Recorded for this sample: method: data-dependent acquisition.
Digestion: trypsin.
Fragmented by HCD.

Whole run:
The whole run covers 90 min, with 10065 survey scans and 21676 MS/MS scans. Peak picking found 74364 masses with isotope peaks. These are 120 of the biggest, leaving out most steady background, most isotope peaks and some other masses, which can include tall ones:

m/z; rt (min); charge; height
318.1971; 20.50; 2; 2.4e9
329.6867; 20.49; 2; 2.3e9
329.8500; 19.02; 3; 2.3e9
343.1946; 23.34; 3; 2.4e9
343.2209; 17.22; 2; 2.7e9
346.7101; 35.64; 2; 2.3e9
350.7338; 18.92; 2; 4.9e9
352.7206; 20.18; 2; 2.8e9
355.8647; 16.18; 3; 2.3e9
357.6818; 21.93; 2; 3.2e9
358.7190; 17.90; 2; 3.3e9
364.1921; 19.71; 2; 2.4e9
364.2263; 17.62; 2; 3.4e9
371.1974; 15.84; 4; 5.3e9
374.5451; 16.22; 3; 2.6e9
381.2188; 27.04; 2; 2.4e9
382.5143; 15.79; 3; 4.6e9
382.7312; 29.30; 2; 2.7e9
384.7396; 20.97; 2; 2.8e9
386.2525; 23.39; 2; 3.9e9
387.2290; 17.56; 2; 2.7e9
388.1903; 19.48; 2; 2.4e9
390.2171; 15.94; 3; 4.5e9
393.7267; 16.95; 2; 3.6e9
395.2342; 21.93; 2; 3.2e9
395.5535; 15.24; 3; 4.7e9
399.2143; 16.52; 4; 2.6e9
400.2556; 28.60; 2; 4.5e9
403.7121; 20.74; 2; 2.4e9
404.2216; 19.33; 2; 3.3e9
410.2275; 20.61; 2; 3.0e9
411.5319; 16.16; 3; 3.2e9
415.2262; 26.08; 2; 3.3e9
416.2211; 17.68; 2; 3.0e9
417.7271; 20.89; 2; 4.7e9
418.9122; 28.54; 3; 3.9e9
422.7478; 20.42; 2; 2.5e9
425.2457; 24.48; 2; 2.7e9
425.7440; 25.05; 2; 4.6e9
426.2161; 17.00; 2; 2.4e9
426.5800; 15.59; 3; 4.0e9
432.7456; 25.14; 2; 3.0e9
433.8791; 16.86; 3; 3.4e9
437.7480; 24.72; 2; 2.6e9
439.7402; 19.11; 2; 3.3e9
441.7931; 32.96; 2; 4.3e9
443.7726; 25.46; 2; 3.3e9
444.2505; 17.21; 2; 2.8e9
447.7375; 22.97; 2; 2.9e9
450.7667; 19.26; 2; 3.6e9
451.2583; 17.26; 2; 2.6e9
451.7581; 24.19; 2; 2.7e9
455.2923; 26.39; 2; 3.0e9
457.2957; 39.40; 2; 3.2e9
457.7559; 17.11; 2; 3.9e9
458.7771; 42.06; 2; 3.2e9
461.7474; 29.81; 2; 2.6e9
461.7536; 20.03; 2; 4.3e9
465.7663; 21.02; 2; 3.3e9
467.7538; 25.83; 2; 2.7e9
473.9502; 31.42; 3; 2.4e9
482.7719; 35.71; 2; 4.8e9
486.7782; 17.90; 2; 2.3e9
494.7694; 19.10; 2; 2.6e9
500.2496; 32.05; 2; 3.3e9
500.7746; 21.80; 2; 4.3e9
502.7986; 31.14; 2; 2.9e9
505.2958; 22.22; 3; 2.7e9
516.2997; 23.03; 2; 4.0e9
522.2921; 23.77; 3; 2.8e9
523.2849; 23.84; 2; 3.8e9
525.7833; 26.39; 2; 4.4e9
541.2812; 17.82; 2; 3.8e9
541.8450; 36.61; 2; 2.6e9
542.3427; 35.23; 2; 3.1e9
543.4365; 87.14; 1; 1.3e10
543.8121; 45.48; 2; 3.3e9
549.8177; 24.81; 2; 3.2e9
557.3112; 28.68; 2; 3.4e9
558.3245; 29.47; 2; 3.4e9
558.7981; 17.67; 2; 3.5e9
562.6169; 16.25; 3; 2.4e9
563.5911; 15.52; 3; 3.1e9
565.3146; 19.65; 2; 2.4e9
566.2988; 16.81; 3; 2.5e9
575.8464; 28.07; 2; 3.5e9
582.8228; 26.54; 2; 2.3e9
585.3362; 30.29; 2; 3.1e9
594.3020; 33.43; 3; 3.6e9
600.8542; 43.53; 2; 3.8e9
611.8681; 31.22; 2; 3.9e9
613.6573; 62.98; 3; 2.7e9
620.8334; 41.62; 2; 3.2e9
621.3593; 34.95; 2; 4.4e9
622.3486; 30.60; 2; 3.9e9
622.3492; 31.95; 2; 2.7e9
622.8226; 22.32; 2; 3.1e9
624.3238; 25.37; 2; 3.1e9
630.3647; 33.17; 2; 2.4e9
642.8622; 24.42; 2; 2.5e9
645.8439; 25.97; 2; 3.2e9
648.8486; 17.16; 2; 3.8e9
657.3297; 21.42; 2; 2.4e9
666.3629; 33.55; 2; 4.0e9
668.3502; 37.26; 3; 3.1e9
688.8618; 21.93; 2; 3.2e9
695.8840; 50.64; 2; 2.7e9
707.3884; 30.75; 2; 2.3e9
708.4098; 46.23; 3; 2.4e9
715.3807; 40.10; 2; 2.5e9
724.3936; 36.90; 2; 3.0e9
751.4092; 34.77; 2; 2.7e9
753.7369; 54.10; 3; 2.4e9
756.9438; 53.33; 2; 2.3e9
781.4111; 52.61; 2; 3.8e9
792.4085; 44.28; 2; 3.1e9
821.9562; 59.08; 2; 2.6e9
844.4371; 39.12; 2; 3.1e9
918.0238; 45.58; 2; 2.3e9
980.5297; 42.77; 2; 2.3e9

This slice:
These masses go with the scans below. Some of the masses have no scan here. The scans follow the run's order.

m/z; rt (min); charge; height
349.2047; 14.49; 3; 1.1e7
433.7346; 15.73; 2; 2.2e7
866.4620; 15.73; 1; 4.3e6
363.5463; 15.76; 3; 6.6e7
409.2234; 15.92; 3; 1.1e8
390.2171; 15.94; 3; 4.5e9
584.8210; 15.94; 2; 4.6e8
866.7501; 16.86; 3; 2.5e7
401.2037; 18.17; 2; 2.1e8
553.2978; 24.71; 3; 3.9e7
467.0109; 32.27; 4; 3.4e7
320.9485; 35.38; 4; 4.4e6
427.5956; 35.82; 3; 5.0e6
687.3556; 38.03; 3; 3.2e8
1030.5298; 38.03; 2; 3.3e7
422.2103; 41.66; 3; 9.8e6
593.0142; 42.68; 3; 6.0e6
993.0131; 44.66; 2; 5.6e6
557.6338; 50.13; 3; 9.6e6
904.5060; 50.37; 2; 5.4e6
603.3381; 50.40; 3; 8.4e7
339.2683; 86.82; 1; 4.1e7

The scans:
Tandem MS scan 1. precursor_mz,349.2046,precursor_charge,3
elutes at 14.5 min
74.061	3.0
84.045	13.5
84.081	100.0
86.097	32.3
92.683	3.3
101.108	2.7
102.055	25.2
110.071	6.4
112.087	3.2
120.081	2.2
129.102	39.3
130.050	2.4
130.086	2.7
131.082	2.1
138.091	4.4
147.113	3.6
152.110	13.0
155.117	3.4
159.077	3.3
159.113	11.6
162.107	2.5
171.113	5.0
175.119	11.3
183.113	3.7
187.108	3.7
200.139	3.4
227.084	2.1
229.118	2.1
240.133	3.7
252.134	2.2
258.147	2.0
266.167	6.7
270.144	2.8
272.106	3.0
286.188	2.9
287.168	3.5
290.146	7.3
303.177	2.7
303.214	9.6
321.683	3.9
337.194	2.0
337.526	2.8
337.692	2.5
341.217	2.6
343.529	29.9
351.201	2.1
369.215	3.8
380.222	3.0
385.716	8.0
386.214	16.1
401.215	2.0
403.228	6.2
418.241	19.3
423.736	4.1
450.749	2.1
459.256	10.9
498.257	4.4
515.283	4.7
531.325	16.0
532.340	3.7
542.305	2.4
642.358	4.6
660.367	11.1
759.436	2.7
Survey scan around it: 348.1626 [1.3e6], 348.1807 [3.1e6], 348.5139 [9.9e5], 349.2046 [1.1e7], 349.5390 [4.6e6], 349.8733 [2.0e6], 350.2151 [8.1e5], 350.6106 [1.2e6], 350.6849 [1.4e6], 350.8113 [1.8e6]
Candidates, best first:
* KASVEIDRK	very strong, 99%
Fragment matches: [(74.06, "y1^2+"), (84.05, "immonium E-H2O"), (84.08, "immonium K-NH3"), (86.10, "immonium L/I"), (101.11, "a1"), (102.06, "immonium E"), (112.09, "immonium R-NH3"), (129.10, "y1-H2O"), (130.09, "y1-NH3"), (131.08, "AS-CO internal"), (147.11, "y1"), (152.11, "y2^2+"), (159.08, "AS internal"), (159.11, "SV-CO internal"), (183.11, "b2-NH3"), (187.11, "SV internal"), (200.14, "b2"), (229.12, "VE internal"), (258.15, "b5^2+"), (266.17, "y4^2+"), (270.14, "b3-NH3"), (286.19, "y2-NH3"), (287.17, "b3"), (303.21, "y2"), (321.68, "y5-H2O^2+"), (343.53, "precursor-NH3^3+"), (369.22, "b4-NH3"), (380.22, "y6^2+"), (401.22, "y3-NH3"), (418.24, "y3"), (423.74, "y7^2+"), (459.26, "y8^2+"), (498.26, "b5-NH3"), (515.28, "b5"), (531.33, "y4"), (642.36, "y5-H2O"), (660.37, "y5"), (759.44, "y6")]

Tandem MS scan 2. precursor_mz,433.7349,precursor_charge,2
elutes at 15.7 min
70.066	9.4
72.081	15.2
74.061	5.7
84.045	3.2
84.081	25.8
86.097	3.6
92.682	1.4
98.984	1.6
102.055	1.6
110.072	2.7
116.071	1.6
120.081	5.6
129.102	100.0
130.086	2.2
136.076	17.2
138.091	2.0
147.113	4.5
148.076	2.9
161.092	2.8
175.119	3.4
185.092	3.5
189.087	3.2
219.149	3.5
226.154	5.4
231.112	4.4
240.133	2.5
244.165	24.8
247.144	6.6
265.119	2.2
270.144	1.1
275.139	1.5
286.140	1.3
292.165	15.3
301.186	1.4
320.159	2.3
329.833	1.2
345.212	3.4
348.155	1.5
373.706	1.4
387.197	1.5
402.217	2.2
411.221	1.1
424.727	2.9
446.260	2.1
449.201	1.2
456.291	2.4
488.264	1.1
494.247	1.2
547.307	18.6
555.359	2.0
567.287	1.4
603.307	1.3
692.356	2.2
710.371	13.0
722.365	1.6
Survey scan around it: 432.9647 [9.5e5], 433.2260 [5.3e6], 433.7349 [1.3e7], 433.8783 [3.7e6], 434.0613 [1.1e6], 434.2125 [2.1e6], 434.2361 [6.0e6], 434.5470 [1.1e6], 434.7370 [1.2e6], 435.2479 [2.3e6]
Candidates, best first:
* [Carbamidomethyl]-VYTTTPK	strong, 85%
Fragment matches: [(70.07, "immonium P"), (72.08, "immonium V"), (74.06, "immonium T"), (84.08, "immonium K-NH3"), (129.10, "a1"), (130.09, "y1-NH3"), (136.08, "immonium Y"), (147.11, "y1"), (226.15, "y2-H2O"), (244.17, "y2"), (265.12, "YT internal"), (292.17, "a2"), (320.16, "b2"), (345.21, "y3"), (424.73, "precursor-H2O^2+"), (446.26, "y4"), (547.31, "y5"), (692.36, "y6-H2O"), (710.37, "y6")]

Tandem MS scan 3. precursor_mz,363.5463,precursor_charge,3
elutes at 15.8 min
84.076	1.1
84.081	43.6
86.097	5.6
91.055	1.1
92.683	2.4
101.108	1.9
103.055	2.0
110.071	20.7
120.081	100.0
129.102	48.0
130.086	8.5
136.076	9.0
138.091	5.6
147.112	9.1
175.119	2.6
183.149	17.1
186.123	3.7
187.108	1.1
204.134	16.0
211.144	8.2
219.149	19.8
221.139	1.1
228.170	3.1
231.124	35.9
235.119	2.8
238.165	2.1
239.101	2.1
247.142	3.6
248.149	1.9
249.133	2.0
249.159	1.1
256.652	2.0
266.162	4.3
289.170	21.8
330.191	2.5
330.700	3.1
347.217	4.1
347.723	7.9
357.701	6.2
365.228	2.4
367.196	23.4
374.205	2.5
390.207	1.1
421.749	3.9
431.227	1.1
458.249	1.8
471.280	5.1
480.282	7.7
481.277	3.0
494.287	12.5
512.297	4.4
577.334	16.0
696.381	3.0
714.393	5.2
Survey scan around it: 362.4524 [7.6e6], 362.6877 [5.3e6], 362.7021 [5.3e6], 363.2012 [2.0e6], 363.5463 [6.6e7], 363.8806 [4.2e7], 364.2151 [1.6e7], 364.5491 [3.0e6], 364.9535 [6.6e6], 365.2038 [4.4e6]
Candidates, best first:
* FVKHPIYGK	very strong, 99%
Fragment matches: [(84.08, "immonium K-NH3"), (86.10, "immonium L/I"), (101.11, "immonium K"), (110.07, "immonium H"), (120.08, "immonium F"), (129.10, "y1-H2O"), (130.09, "y1-NH3"), (136.08, "immonium Y"), (147.11, "y1"), (183.15, "PI-CO internal"), (186.12, "y2-H2O"), (187.11, "y2-NH3"), (204.13, "y2"), (211.14, "PI internal"), (219.15, "a2"), (228.17, "VK internal"), (235.12, "HP internal"), (238.17, "KH-CO internal"), (247.14, "b2"), (256.65, "b4^2+"), (266.16, "KH internal"), (289.17, "y5^2+"), (357.70, "y6^2+"), (365.23, "VKH internal"), (367.20, "y3"), (374.21, "PIY internal"), (421.75, "y7^2+"), (431.23, "PIYG internal"), (471.28, "y8^2+"), (480.28, "y4"), (494.29, "b4-H2O"), (512.30, "b4"), (577.33, "y5"), (714.39, "y6")]

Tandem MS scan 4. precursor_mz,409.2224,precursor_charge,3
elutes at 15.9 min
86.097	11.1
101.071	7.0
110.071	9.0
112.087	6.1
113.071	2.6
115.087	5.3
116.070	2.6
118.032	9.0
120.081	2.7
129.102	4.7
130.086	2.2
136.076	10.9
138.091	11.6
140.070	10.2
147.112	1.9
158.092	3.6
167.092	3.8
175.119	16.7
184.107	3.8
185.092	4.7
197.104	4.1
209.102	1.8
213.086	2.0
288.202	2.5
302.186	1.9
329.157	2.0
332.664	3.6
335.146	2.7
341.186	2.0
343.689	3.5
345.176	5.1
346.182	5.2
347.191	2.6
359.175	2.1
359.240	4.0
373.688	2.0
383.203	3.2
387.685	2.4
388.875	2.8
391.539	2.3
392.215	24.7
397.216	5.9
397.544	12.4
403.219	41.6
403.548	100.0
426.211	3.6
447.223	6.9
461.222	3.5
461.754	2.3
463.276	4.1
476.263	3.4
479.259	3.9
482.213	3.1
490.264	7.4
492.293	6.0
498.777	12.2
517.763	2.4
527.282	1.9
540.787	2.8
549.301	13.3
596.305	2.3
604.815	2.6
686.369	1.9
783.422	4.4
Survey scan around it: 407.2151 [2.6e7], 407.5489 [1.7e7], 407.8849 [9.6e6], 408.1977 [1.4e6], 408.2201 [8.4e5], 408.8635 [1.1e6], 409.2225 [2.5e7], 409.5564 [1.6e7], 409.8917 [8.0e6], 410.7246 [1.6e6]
Candidates, best first:
* QTGRPH[Carbamidomethyl]GFLR	moderate, 75%
Fragment matches: [(86.10, "immonium L/I"), (101.07, "a1"), (110.07, "immonium H"), (112.09, "immonium R-NH3"), (120.08, "immonium F"), (158.09, "y1-NH3"), (175.12, "y1"), (213.09, "b2-NH3"), (288.20, "y2"), (343.69, "y5^2+"), (359.18, "b6-NH3^2+"), (387.69, "b7-NH3^2+"), (392.22, "y6^2+"), (403.22, "precursor-H2O^3+"), (403.55, "precursor-NH3^3+"), (426.21, "b4-NH3"), (461.22, "b8-NH3^2+"), (461.75, "y7-NH3^2+"), (490.26, "y8-NH3^2+"), (492.29, "y4"), (498.78, "y8^2+"), (517.76, "b9-NH3^2+"), (540.79, "y9-NH3^2+"), (549.30, "y9^2+"), (686.37, "y5"), (783.42, "y6")]

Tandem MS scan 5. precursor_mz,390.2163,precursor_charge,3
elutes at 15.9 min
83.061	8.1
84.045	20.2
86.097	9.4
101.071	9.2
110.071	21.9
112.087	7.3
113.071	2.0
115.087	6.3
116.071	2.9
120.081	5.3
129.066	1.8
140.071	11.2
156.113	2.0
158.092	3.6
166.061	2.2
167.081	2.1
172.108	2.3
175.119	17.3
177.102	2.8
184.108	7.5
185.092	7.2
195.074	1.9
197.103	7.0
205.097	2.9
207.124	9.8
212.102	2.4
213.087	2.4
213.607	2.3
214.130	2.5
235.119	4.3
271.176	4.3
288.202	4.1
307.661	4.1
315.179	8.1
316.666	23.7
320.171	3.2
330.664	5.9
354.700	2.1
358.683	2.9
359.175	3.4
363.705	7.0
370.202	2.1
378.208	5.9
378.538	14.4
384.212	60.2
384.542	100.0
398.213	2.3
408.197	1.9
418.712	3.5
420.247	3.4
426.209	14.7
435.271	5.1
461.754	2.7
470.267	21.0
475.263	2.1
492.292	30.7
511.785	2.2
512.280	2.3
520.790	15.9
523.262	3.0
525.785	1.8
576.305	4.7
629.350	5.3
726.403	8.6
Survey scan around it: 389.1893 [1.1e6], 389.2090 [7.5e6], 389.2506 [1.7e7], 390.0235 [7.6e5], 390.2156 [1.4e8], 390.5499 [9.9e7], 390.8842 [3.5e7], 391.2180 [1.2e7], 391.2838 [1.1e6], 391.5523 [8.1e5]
Candidates, best first:
* QTGRPHGFLR	very strong, 99%
Fragment matches: [(84.05, "immonium Q-NH3"), (86.10, "immonium L/I"), (101.07, "a1"), (110.07, "immonium H"), (112.09, "immonium R-NH3"), (120.08, "immonium F"), (158.09, "y1-NH3"), (175.12, "y1"), (177.10, "GF-CO internal"), (205.10, "GF internal"), (207.12, "PH-CO internal"), (212.10, "b2-H2O"), (213.09, "b2-NH3"), (213.61, "b4-NH3^2+"), (214.13, "GR internal"), (235.12, "PH internal"), (271.18, "y2-NH3"), (288.20, "y2"), (315.18, "y5^2+"), (330.66, "b6-NH3^2+"), (358.68, "b7-H2O^2+"), (359.18, "b7-NH3^2+"), (363.71, "y6^2+"), (384.21, "precursor-H2O^3+"), (384.54, "precursor-NH3^3+"), (426.21, "b4-NH3"), (435.27, "y3"), (461.75, "y8-NH3^2+"), (470.27, "y8^2+"), (475.26, "y4-NH3"), (492.29, "y4"), (511.79, "y9-H2O^2+"), (512.28, "y9-NH3^2+"), (520.79, "y9^2+"), (523.26, "b5-NH3"), (629.35, "y5"), (726.40, "y6")]

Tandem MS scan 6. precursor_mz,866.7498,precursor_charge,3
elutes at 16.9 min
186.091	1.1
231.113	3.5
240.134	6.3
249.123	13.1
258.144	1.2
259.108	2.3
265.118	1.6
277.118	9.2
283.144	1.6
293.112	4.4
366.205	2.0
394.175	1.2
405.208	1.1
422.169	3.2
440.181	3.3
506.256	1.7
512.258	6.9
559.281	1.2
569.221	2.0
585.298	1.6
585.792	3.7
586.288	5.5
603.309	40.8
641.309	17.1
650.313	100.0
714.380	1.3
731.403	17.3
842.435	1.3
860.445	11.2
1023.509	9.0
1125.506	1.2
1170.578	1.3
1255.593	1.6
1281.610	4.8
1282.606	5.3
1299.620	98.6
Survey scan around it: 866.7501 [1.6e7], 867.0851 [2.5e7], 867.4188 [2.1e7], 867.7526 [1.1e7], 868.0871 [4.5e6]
Candidates, best first:
* FIDEHMAVLNEHFTLEHGRM[Oxidation]R	weak, 55%
Fragment matches: [(231.11, "FT-H2O internal"), (249.12, "FT internal"), (585.79, "b10^2+"), (641.31, "b11-H2O^2+"), (650.31, "b11^2+"), (1170.58, "b10"), (1281.61, "b11-H2O"), (1282.61, "y10-NH3"), (1299.62, "b11")]

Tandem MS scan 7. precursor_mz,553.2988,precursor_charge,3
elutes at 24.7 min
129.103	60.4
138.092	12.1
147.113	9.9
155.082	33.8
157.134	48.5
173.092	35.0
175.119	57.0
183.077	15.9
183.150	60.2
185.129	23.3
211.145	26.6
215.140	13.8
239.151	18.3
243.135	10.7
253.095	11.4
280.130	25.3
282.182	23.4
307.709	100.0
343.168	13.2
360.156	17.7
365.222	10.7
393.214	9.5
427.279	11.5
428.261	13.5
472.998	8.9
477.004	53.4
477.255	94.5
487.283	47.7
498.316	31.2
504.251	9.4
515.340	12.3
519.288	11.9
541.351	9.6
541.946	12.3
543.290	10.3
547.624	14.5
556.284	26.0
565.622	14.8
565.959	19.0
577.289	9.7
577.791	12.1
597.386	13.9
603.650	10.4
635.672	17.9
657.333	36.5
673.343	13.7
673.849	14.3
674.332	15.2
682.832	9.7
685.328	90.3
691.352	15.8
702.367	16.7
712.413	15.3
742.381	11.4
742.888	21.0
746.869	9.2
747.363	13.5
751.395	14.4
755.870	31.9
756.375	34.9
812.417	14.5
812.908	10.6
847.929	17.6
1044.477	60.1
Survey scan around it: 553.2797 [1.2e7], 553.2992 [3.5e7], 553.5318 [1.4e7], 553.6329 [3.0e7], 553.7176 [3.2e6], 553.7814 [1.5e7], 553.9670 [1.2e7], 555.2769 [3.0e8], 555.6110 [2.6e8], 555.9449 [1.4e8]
Candidates, best first:
* [Carbamidomethyl]-VRENEPFDVALRR	weak, 40%
* VRE[Carbamidomethyl]NEPFDVALRR	very weak, 25%
Same sequence; the site is what is uncertain.
Fragment matches (first sequence): [(129.10, "a1"), (157.13, "AL-CO internal"), (175.12, "y1"), (185.13, "AL internal"), (307.71, "y5^2+"), (343.17, "b5^2+"), (360.16, "PFD internal"), (365.22, "y6^2+"), (427.28, "y3-NH3"), (487.28, "y8^2+"), (498.32, "y4-NH3"), (515.34, "y4"), (543.29, "y9-NH3^2+"), (547.62, "precursor-NH3^3+"), (556.28, "b4"), (597.39, "y5-NH3"), (657.33, "a5"), (673.34, "y11^2+"), (673.85, "y11^2+ iso1"), (685.33, "b5"), (712.41, "y6-NH3"), (742.38, "b12^2+"), (742.89, "y12-NH3^2+"), (751.40, "y12^2+"), (1044.48, "b8")]

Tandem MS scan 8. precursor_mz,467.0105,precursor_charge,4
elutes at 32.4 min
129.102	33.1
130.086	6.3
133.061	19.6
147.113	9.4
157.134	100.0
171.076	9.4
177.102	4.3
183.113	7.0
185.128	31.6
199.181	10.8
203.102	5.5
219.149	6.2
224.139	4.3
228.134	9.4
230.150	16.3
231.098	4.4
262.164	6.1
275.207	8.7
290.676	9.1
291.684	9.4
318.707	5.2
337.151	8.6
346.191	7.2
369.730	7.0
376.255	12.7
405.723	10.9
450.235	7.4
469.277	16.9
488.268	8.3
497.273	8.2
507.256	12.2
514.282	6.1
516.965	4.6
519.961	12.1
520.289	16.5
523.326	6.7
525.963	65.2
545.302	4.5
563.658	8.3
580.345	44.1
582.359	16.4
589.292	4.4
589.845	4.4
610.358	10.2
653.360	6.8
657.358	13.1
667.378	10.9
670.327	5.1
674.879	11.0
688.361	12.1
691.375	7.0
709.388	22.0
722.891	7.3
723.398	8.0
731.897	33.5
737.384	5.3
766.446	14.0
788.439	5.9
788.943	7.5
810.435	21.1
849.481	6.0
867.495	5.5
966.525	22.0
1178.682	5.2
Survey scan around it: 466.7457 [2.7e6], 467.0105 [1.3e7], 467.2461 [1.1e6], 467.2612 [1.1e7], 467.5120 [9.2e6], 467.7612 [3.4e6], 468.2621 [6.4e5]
Candidates, best first:
* [Carbamidomethyl]-ALLNSMVIGVTEGFTKK	weak, 45%
* ALLNSM[Carbamidomethyl]VIGVTEGFTKK	very weak, 15%
Same sequence; the site is what is uncertain.
Fragment matches (first sequence): [(129.10, "y1-H2O"), (130.09, "y1-NH3"), (147.11, "y1"), (224.14, "b2-H2O"), (262.16, "y4^2+"), (275.21, "y2"), (290.68, "y5^2+"), (346.19, "y6-H2O^2+"), (376.26, "y3"), (405.72, "y7^2+"), (469.28, "b4"), (523.33, "y4"), (580.35, "y5"), (589.85, "y11^2+"), (670.33, "b6-NH3"), (691.38, "y6-H2O"), (709.39, "y6"), (810.44, "y7"), (966.53, "y9"), (1178.68, "y11")]

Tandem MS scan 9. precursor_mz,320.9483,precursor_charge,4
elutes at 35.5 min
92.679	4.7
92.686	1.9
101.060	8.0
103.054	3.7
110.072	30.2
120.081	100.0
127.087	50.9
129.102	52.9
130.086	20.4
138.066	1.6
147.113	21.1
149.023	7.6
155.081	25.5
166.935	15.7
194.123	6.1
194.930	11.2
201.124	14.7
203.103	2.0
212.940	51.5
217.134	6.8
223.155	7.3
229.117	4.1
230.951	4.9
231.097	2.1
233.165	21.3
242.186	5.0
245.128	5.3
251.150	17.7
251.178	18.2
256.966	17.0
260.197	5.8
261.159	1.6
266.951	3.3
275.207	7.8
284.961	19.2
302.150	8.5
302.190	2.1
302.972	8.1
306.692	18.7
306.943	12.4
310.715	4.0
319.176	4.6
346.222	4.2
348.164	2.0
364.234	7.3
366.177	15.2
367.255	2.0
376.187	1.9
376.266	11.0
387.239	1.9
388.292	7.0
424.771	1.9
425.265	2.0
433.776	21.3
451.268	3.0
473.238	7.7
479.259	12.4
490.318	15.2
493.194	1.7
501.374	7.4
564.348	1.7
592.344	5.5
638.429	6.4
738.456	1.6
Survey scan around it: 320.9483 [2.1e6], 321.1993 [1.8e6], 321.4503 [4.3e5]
Candidates, best first:
* GPFIDLHLLKK	very strong, 99%
Fragment matches: [(110.07, "immonium H"), (120.08, "immonium F"), (127.09, "a2"), (129.10, "y1-H2O"), (130.09, "y1-NH3"), (147.11, "y1"), (155.08, "b2"), (201.12, "ID-CO internal"), (217.13, "PF-CO internal"), (223.16, "LH-CO internal"), (229.12, "ID internal"), (233.17, "FI-CO internal"), (242.19, "LK internal"), (245.13, "PF internal"), (251.15, "LH internal"), (251.18, "y6^3+"), (261.16, "FI internal"), (275.21, "y2"), (302.15, "b3"), (306.69, "y10^4+"), (306.94, "y10^4+ iso1"), (364.23, "LHL internal"), (366.18, "DLH internal"), (376.19, "FID internal"), (376.27, "y6^2+"), (388.29, "y3"), (424.77, "y7-H2O^2+"), (425.27, "y7-NH3^2+"), (433.78, "y7^2+"), (473.24, "PFID internal"), (479.26, "IDLH internal"), (490.32, "y8^2+"), (501.37, "y4"), (638.43, "y5")]

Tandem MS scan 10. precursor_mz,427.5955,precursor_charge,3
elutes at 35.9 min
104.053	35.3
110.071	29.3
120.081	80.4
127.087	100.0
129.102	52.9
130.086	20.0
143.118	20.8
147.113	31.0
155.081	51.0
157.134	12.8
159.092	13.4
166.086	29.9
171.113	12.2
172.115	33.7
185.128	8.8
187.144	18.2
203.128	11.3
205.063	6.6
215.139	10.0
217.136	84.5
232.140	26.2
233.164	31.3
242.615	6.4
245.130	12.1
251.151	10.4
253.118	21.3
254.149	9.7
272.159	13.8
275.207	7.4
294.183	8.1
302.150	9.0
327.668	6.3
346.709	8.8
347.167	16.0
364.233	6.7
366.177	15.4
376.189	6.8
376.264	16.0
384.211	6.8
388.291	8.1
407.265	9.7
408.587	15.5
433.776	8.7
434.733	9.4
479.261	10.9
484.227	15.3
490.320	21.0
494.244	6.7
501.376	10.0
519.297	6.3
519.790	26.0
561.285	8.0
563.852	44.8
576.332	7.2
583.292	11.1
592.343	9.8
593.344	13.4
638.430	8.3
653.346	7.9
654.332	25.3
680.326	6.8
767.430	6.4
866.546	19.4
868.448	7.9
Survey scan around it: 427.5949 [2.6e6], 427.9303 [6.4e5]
Same neutral mass as scan 9, at another charge and at about the same time. Shared peaks include that scan's y1, y2, y3, y4, y5, y6^2+, y7^2+ and y8^2+.
Candidates, best first:
* GPFIDLHLLKK	very strong, 99%
Fragment matches: [(110.07, "immonium H"), (120.08, "immonium F"), (127.09, "a2"), (129.10, "y1-H2O"), (130.09, "y1-NH3"), (147.11, "y1"), (155.08, "b2"), (275.21, "y2"), (302.15, "b3"), (364.23, "LHL internal"), (366.18, "DLH internal"), (376.19, "FID internal"), (376.26, "y6^2+"), (388.29, "y3"), (408.59, "y10^3+"), (433.78, "y7^2+"), (479.26, "IDLH internal"), (490.32, "y8^2+"), (501.38, "y4"), (563.85, "y9^2+"), (638.43, "y5"), (866.55, "y7")]

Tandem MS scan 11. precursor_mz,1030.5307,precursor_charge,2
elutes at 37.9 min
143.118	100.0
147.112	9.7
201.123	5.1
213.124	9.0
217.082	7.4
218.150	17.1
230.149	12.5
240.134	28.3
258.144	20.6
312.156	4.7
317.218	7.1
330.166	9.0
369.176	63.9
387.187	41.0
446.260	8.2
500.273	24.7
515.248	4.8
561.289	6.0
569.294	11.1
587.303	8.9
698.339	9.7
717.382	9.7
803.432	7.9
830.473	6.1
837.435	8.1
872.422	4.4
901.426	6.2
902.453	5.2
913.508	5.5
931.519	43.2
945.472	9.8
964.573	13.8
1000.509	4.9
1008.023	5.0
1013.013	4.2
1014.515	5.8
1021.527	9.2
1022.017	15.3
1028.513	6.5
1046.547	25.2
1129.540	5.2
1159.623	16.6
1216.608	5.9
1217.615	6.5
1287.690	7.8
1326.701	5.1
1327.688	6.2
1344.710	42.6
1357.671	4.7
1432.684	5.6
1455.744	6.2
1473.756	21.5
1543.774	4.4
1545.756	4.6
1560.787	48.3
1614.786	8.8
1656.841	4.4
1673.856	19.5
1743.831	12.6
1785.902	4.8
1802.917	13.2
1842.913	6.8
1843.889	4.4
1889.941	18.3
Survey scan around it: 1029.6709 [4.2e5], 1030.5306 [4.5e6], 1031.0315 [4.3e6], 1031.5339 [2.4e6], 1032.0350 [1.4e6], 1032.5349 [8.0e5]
Candidates, best first:
* [Carbamidomethyl]-ISELSEGQIDTLRDEVAK	strong, 85%
Fragment matches: [(143.12, "a1"), (147.11, "y1"), (201.12, "y2-NH3"), (217.08, "SE internal"), (218.15, "y2"), (230.15, "a2"), (240.13, "b2-H2O"), (258.14, "b2"), (312.16, "SEL-H2O internal"), (317.22, "y3"), (330.17, "SEL internal"), (369.18, "b3-H2O"), (387.19, "b3"), (446.26, "y4"), (500.27, "b4"), (561.29, "y5"), (569.29, "b5-H2O"), (587.30, "b5"), (698.34, "b6-H2O"), (717.38, "y6"), (830.47, "y7"), (837.44, "y15^2+"), (872.42, "b15^2+"), (901.43, "b8"), (913.51, "y8-H2O"), (931.52, "y8"), (945.47, "y17^2+"), (1014.52, "b9"), (1021.53, "precursor-H2O^2+"), (1022.02, "precursor-NH3^2+"), (1046.55, "y9"), (1129.54, "b10"), (1159.62, "y10"), (1287.69, "y11"), (1326.70, "y12-H2O"), (1327.69, "y12-NH3"), (1344.71, "y12"), (1455.74, "y13-H2O"), (1473.76, "y13"), (1560.79, "y14"), (1614.79, "b14"), (1656.84, "y15-NH3"), (1673.86, "y15"), (1743.83, "b15"), (1802.92, "y16"), (1842.91, "b16"), (1889.94, "y17")]

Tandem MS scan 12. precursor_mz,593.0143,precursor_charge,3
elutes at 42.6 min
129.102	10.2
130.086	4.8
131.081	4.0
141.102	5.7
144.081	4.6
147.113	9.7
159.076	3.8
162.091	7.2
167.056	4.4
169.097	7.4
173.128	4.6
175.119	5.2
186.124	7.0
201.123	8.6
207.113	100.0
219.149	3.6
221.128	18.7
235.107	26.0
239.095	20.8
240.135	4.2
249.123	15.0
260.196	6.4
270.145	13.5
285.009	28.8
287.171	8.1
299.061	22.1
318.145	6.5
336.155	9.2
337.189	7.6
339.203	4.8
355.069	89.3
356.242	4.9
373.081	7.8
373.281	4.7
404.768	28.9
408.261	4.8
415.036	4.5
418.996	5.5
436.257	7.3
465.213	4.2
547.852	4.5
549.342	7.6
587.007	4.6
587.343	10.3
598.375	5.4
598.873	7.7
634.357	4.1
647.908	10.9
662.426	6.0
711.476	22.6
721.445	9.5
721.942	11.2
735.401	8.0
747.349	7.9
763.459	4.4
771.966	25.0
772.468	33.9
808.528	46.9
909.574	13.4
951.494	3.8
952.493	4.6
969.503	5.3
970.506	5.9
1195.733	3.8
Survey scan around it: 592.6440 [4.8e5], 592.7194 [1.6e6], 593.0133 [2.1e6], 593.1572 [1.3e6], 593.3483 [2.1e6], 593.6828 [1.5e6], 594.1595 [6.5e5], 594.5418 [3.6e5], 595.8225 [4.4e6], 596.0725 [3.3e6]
Candidates, best first:
* SFTFVTK[Carbamidomethyl]TPPAAVLLK	strong, 90%
Fragment matches: [(129.10, "y1-H2O"), (130.09, "y1-NH3"), (141.10, "PA-CO internal"), (147.11, "y1"), (169.10, "PA internal"), (173.13, "VT-CO internal"), (201.12, "VT internal"), (207.11, "a2"), (221.13, "FT-CO internal"), (235.11, "b2"), (240.14, "PAA internal"), (249.12, "FT internal"), (260.20, "y2"), (287.17, "TK[Carbamidomethyl] internal"), (318.15, "b3-H2O"), (336.16, "b3"), (337.19, "PPAA internal"), (339.20, "PAAV internal"), (356.24, "y7^2+"), (373.28, "y3"), (404.77, "y8^2+"), (436.26, "PPAAV internal"), (465.21, "b4-H2O"), (547.85, "y10^2+"), (549.34, "PPAAVL internal"), (587.01, "precursor-H2O^3+"), (587.34, "precursor-NH3^3+"), (598.38, "y11^2+"), (598.87, "y11^2+ iso1"), (647.91, "y12^2+"), (711.48, "y7"), (721.45, "y13^2+"), (721.94, "y13^2+ iso1"), (763.46, "y14-NH3^2+"), (771.97, "y14^2+"), (772.47, "y14^2+ iso1"), (808.53, "y8"), (909.57, "y9"), (951.49, "b8-H2O"), (952.49, "b8-H2O iso1"), (969.50, "b8"), (970.51, "b8 iso1"), (1195.73, "y11")]

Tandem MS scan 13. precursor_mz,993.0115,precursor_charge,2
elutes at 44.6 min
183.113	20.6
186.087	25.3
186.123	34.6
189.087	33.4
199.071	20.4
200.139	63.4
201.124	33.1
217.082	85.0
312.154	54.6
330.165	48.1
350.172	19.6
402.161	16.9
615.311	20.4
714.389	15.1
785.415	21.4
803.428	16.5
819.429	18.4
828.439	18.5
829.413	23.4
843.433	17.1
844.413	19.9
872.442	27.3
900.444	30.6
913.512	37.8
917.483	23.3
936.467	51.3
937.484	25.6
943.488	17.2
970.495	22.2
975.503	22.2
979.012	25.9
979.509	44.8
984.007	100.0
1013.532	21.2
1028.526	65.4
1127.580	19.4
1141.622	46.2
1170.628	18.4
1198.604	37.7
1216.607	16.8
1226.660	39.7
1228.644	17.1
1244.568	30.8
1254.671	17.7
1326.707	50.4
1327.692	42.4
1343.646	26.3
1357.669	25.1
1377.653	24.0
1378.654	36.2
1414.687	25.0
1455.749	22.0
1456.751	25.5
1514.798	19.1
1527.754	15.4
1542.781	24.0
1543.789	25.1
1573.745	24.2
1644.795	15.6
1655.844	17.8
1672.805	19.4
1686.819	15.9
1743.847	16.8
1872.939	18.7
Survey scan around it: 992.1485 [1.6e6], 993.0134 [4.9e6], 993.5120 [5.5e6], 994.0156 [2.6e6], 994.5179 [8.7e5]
Candidates, best first: unassigned

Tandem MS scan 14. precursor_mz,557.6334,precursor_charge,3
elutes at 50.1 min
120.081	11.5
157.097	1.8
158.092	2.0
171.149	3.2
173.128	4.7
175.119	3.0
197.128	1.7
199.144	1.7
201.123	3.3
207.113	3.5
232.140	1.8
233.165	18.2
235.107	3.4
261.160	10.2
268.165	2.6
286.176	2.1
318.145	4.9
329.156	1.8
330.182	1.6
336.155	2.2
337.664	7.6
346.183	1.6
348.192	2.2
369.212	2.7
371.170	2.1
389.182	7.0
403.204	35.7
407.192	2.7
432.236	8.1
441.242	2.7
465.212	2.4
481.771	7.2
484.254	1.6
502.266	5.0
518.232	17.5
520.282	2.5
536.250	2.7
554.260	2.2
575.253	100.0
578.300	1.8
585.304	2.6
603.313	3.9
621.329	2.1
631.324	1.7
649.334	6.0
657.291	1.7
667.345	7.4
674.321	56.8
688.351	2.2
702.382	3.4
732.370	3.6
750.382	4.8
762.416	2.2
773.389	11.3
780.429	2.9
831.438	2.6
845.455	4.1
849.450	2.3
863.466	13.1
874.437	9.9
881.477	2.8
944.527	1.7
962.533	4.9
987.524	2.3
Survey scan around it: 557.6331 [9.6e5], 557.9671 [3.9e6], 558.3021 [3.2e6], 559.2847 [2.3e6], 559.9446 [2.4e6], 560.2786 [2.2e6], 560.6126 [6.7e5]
Candidates, best first:
* IFSFTALTVVGNGEGR via the M+3 peak	very strong, 99%
Fragment matches: [(120.08, "immonium F"), (158.09, "y1-NH3"), (175.12, "y1"), (232.14, "y2"), (233.17, "a2"), (261.16, "b2"), (268.17, "TAL-H2O internal"), (286.18, "TAL internal"), (318.15, "SFT-H2O internal"), (330.18, "b3-H2O"), (336.16, "SFT internal"), (348.19, "b3"), (407.19, "SFTA internal"), (578.30, "b5-H2O"), (649.33, "b6-H2O"), (667.35, "b6"), (762.42, "b7-H2O"), (780.43, "b7"), (863.47, "b8-H2O"), (881.48, "b8"), (962.53, "b9-H2O")]

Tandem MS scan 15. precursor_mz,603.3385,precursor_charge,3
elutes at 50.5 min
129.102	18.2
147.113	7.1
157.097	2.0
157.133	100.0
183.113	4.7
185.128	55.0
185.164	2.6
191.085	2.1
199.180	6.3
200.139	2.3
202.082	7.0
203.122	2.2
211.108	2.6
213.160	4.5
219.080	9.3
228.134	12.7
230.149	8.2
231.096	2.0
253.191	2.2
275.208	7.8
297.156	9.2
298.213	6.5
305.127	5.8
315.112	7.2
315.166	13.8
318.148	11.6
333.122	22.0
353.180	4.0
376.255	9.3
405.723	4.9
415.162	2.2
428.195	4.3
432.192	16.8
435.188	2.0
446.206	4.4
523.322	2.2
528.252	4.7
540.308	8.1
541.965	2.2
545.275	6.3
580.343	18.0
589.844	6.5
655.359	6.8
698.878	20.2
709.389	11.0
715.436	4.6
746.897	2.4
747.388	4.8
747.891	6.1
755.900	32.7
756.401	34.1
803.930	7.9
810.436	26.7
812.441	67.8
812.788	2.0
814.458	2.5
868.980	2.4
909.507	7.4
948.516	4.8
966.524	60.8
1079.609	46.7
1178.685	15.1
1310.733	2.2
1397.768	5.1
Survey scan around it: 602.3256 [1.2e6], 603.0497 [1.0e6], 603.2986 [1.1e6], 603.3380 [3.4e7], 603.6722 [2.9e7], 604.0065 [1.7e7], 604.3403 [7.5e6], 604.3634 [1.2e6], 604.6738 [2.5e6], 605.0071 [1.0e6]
Candidates, best first:
* ALLNSMVIGVTEGFTKK	very strong, 99%
Fragment matches: [(129.10, "y1-H2O"), (147.11, "y1"), (157.10, "GV internal"), (157.13, "a2"), (185.13, "b2"), (185.16, "VI-CO internal"), (191.09, "SM-CO internal"), (200.14, "LN-CO internal"), (202.08, "NS internal"), (213.16, "VI internal"), (219.08, "SM internal"), (228.13, "LN internal"), (230.15, "TK internal"), (231.10, "TE internal"), (275.21, "y2"), (297.16, "LNS-H2O internal"), (298.21, "b3"), (315.11, "NSM-H2O internal"), (315.17, "LNS internal"), (318.15, "SMV internal"), (333.12, "NSM internal"), (376.26, "y3"), (405.72, "y7^2+"), (432.19, "NSMV internal"), (435.19, "TEGF internal"), (446.21, "LNSM internal"), (523.32, "y4"), (540.31, "y10^2+"), (541.97, "y15^3+"), (580.34, "y5"), (589.84, "y11^2+"), (655.36, "y12^2+"), (698.88, "y13^2+"), (709.39, "y6"), (746.90, "y14-H2O^2+"), (747.39, "y14-NH3^2+"), (747.89, "y14-NH3^2+ iso1"), (755.90, "y14^2+"), (756.40, "y14^2+ iso1"), (803.93, "y15-NH3^2+"), (810.44, "y7"), (812.44, "y15^2+"), (868.98, "y16^2+"), (909.51, "y8"), (948.52, "y9-H2O"), (966.52, "y9"), (1079.61, "y10"), (1178.69, "y11")]

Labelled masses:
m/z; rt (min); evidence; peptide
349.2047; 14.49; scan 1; KASVEIDRK
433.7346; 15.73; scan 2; [Carbamidomethyl]-VYTTTPK
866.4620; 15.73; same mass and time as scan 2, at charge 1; [Carbamidomethyl]-VYTTTPK
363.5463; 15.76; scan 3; FVKHPIYGK
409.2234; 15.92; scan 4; QTGRPH[Carbamidomethyl]GFLR (uncertain)
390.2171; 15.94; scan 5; QTGRPHGFLR
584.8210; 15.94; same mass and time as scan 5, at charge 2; QTGRPHGFLR
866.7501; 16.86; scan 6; FIDEHMAVLNEHFTLEHGRM[Oxidation]R (uncertain)
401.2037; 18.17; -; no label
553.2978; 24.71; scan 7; [Carbamidomethyl]-VRENEPFDVALRR (only a guess)
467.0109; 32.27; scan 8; [Carbamidomethyl]-ALLNSMVIGVTEGFTKK (only a guess)
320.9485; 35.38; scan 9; GPFIDLHLLKK
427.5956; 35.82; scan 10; GPFIDLHLLKK
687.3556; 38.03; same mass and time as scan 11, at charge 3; [Carbamidomethyl]-ISELSEGQIDTLRDEVAK
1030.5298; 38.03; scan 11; [Carbamidomethyl]-ISELSEGQIDTLRDEVAK
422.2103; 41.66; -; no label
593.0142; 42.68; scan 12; SFTFVTK[Carbamidomethyl]TPPAAVLLK
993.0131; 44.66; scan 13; no label
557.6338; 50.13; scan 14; IFSFTALTVVGNGEGR via the M+3 peak
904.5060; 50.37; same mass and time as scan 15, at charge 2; ALLNSMVIGVTEGFTKK
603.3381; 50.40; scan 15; ALLNSMVIGVTEGFTKK
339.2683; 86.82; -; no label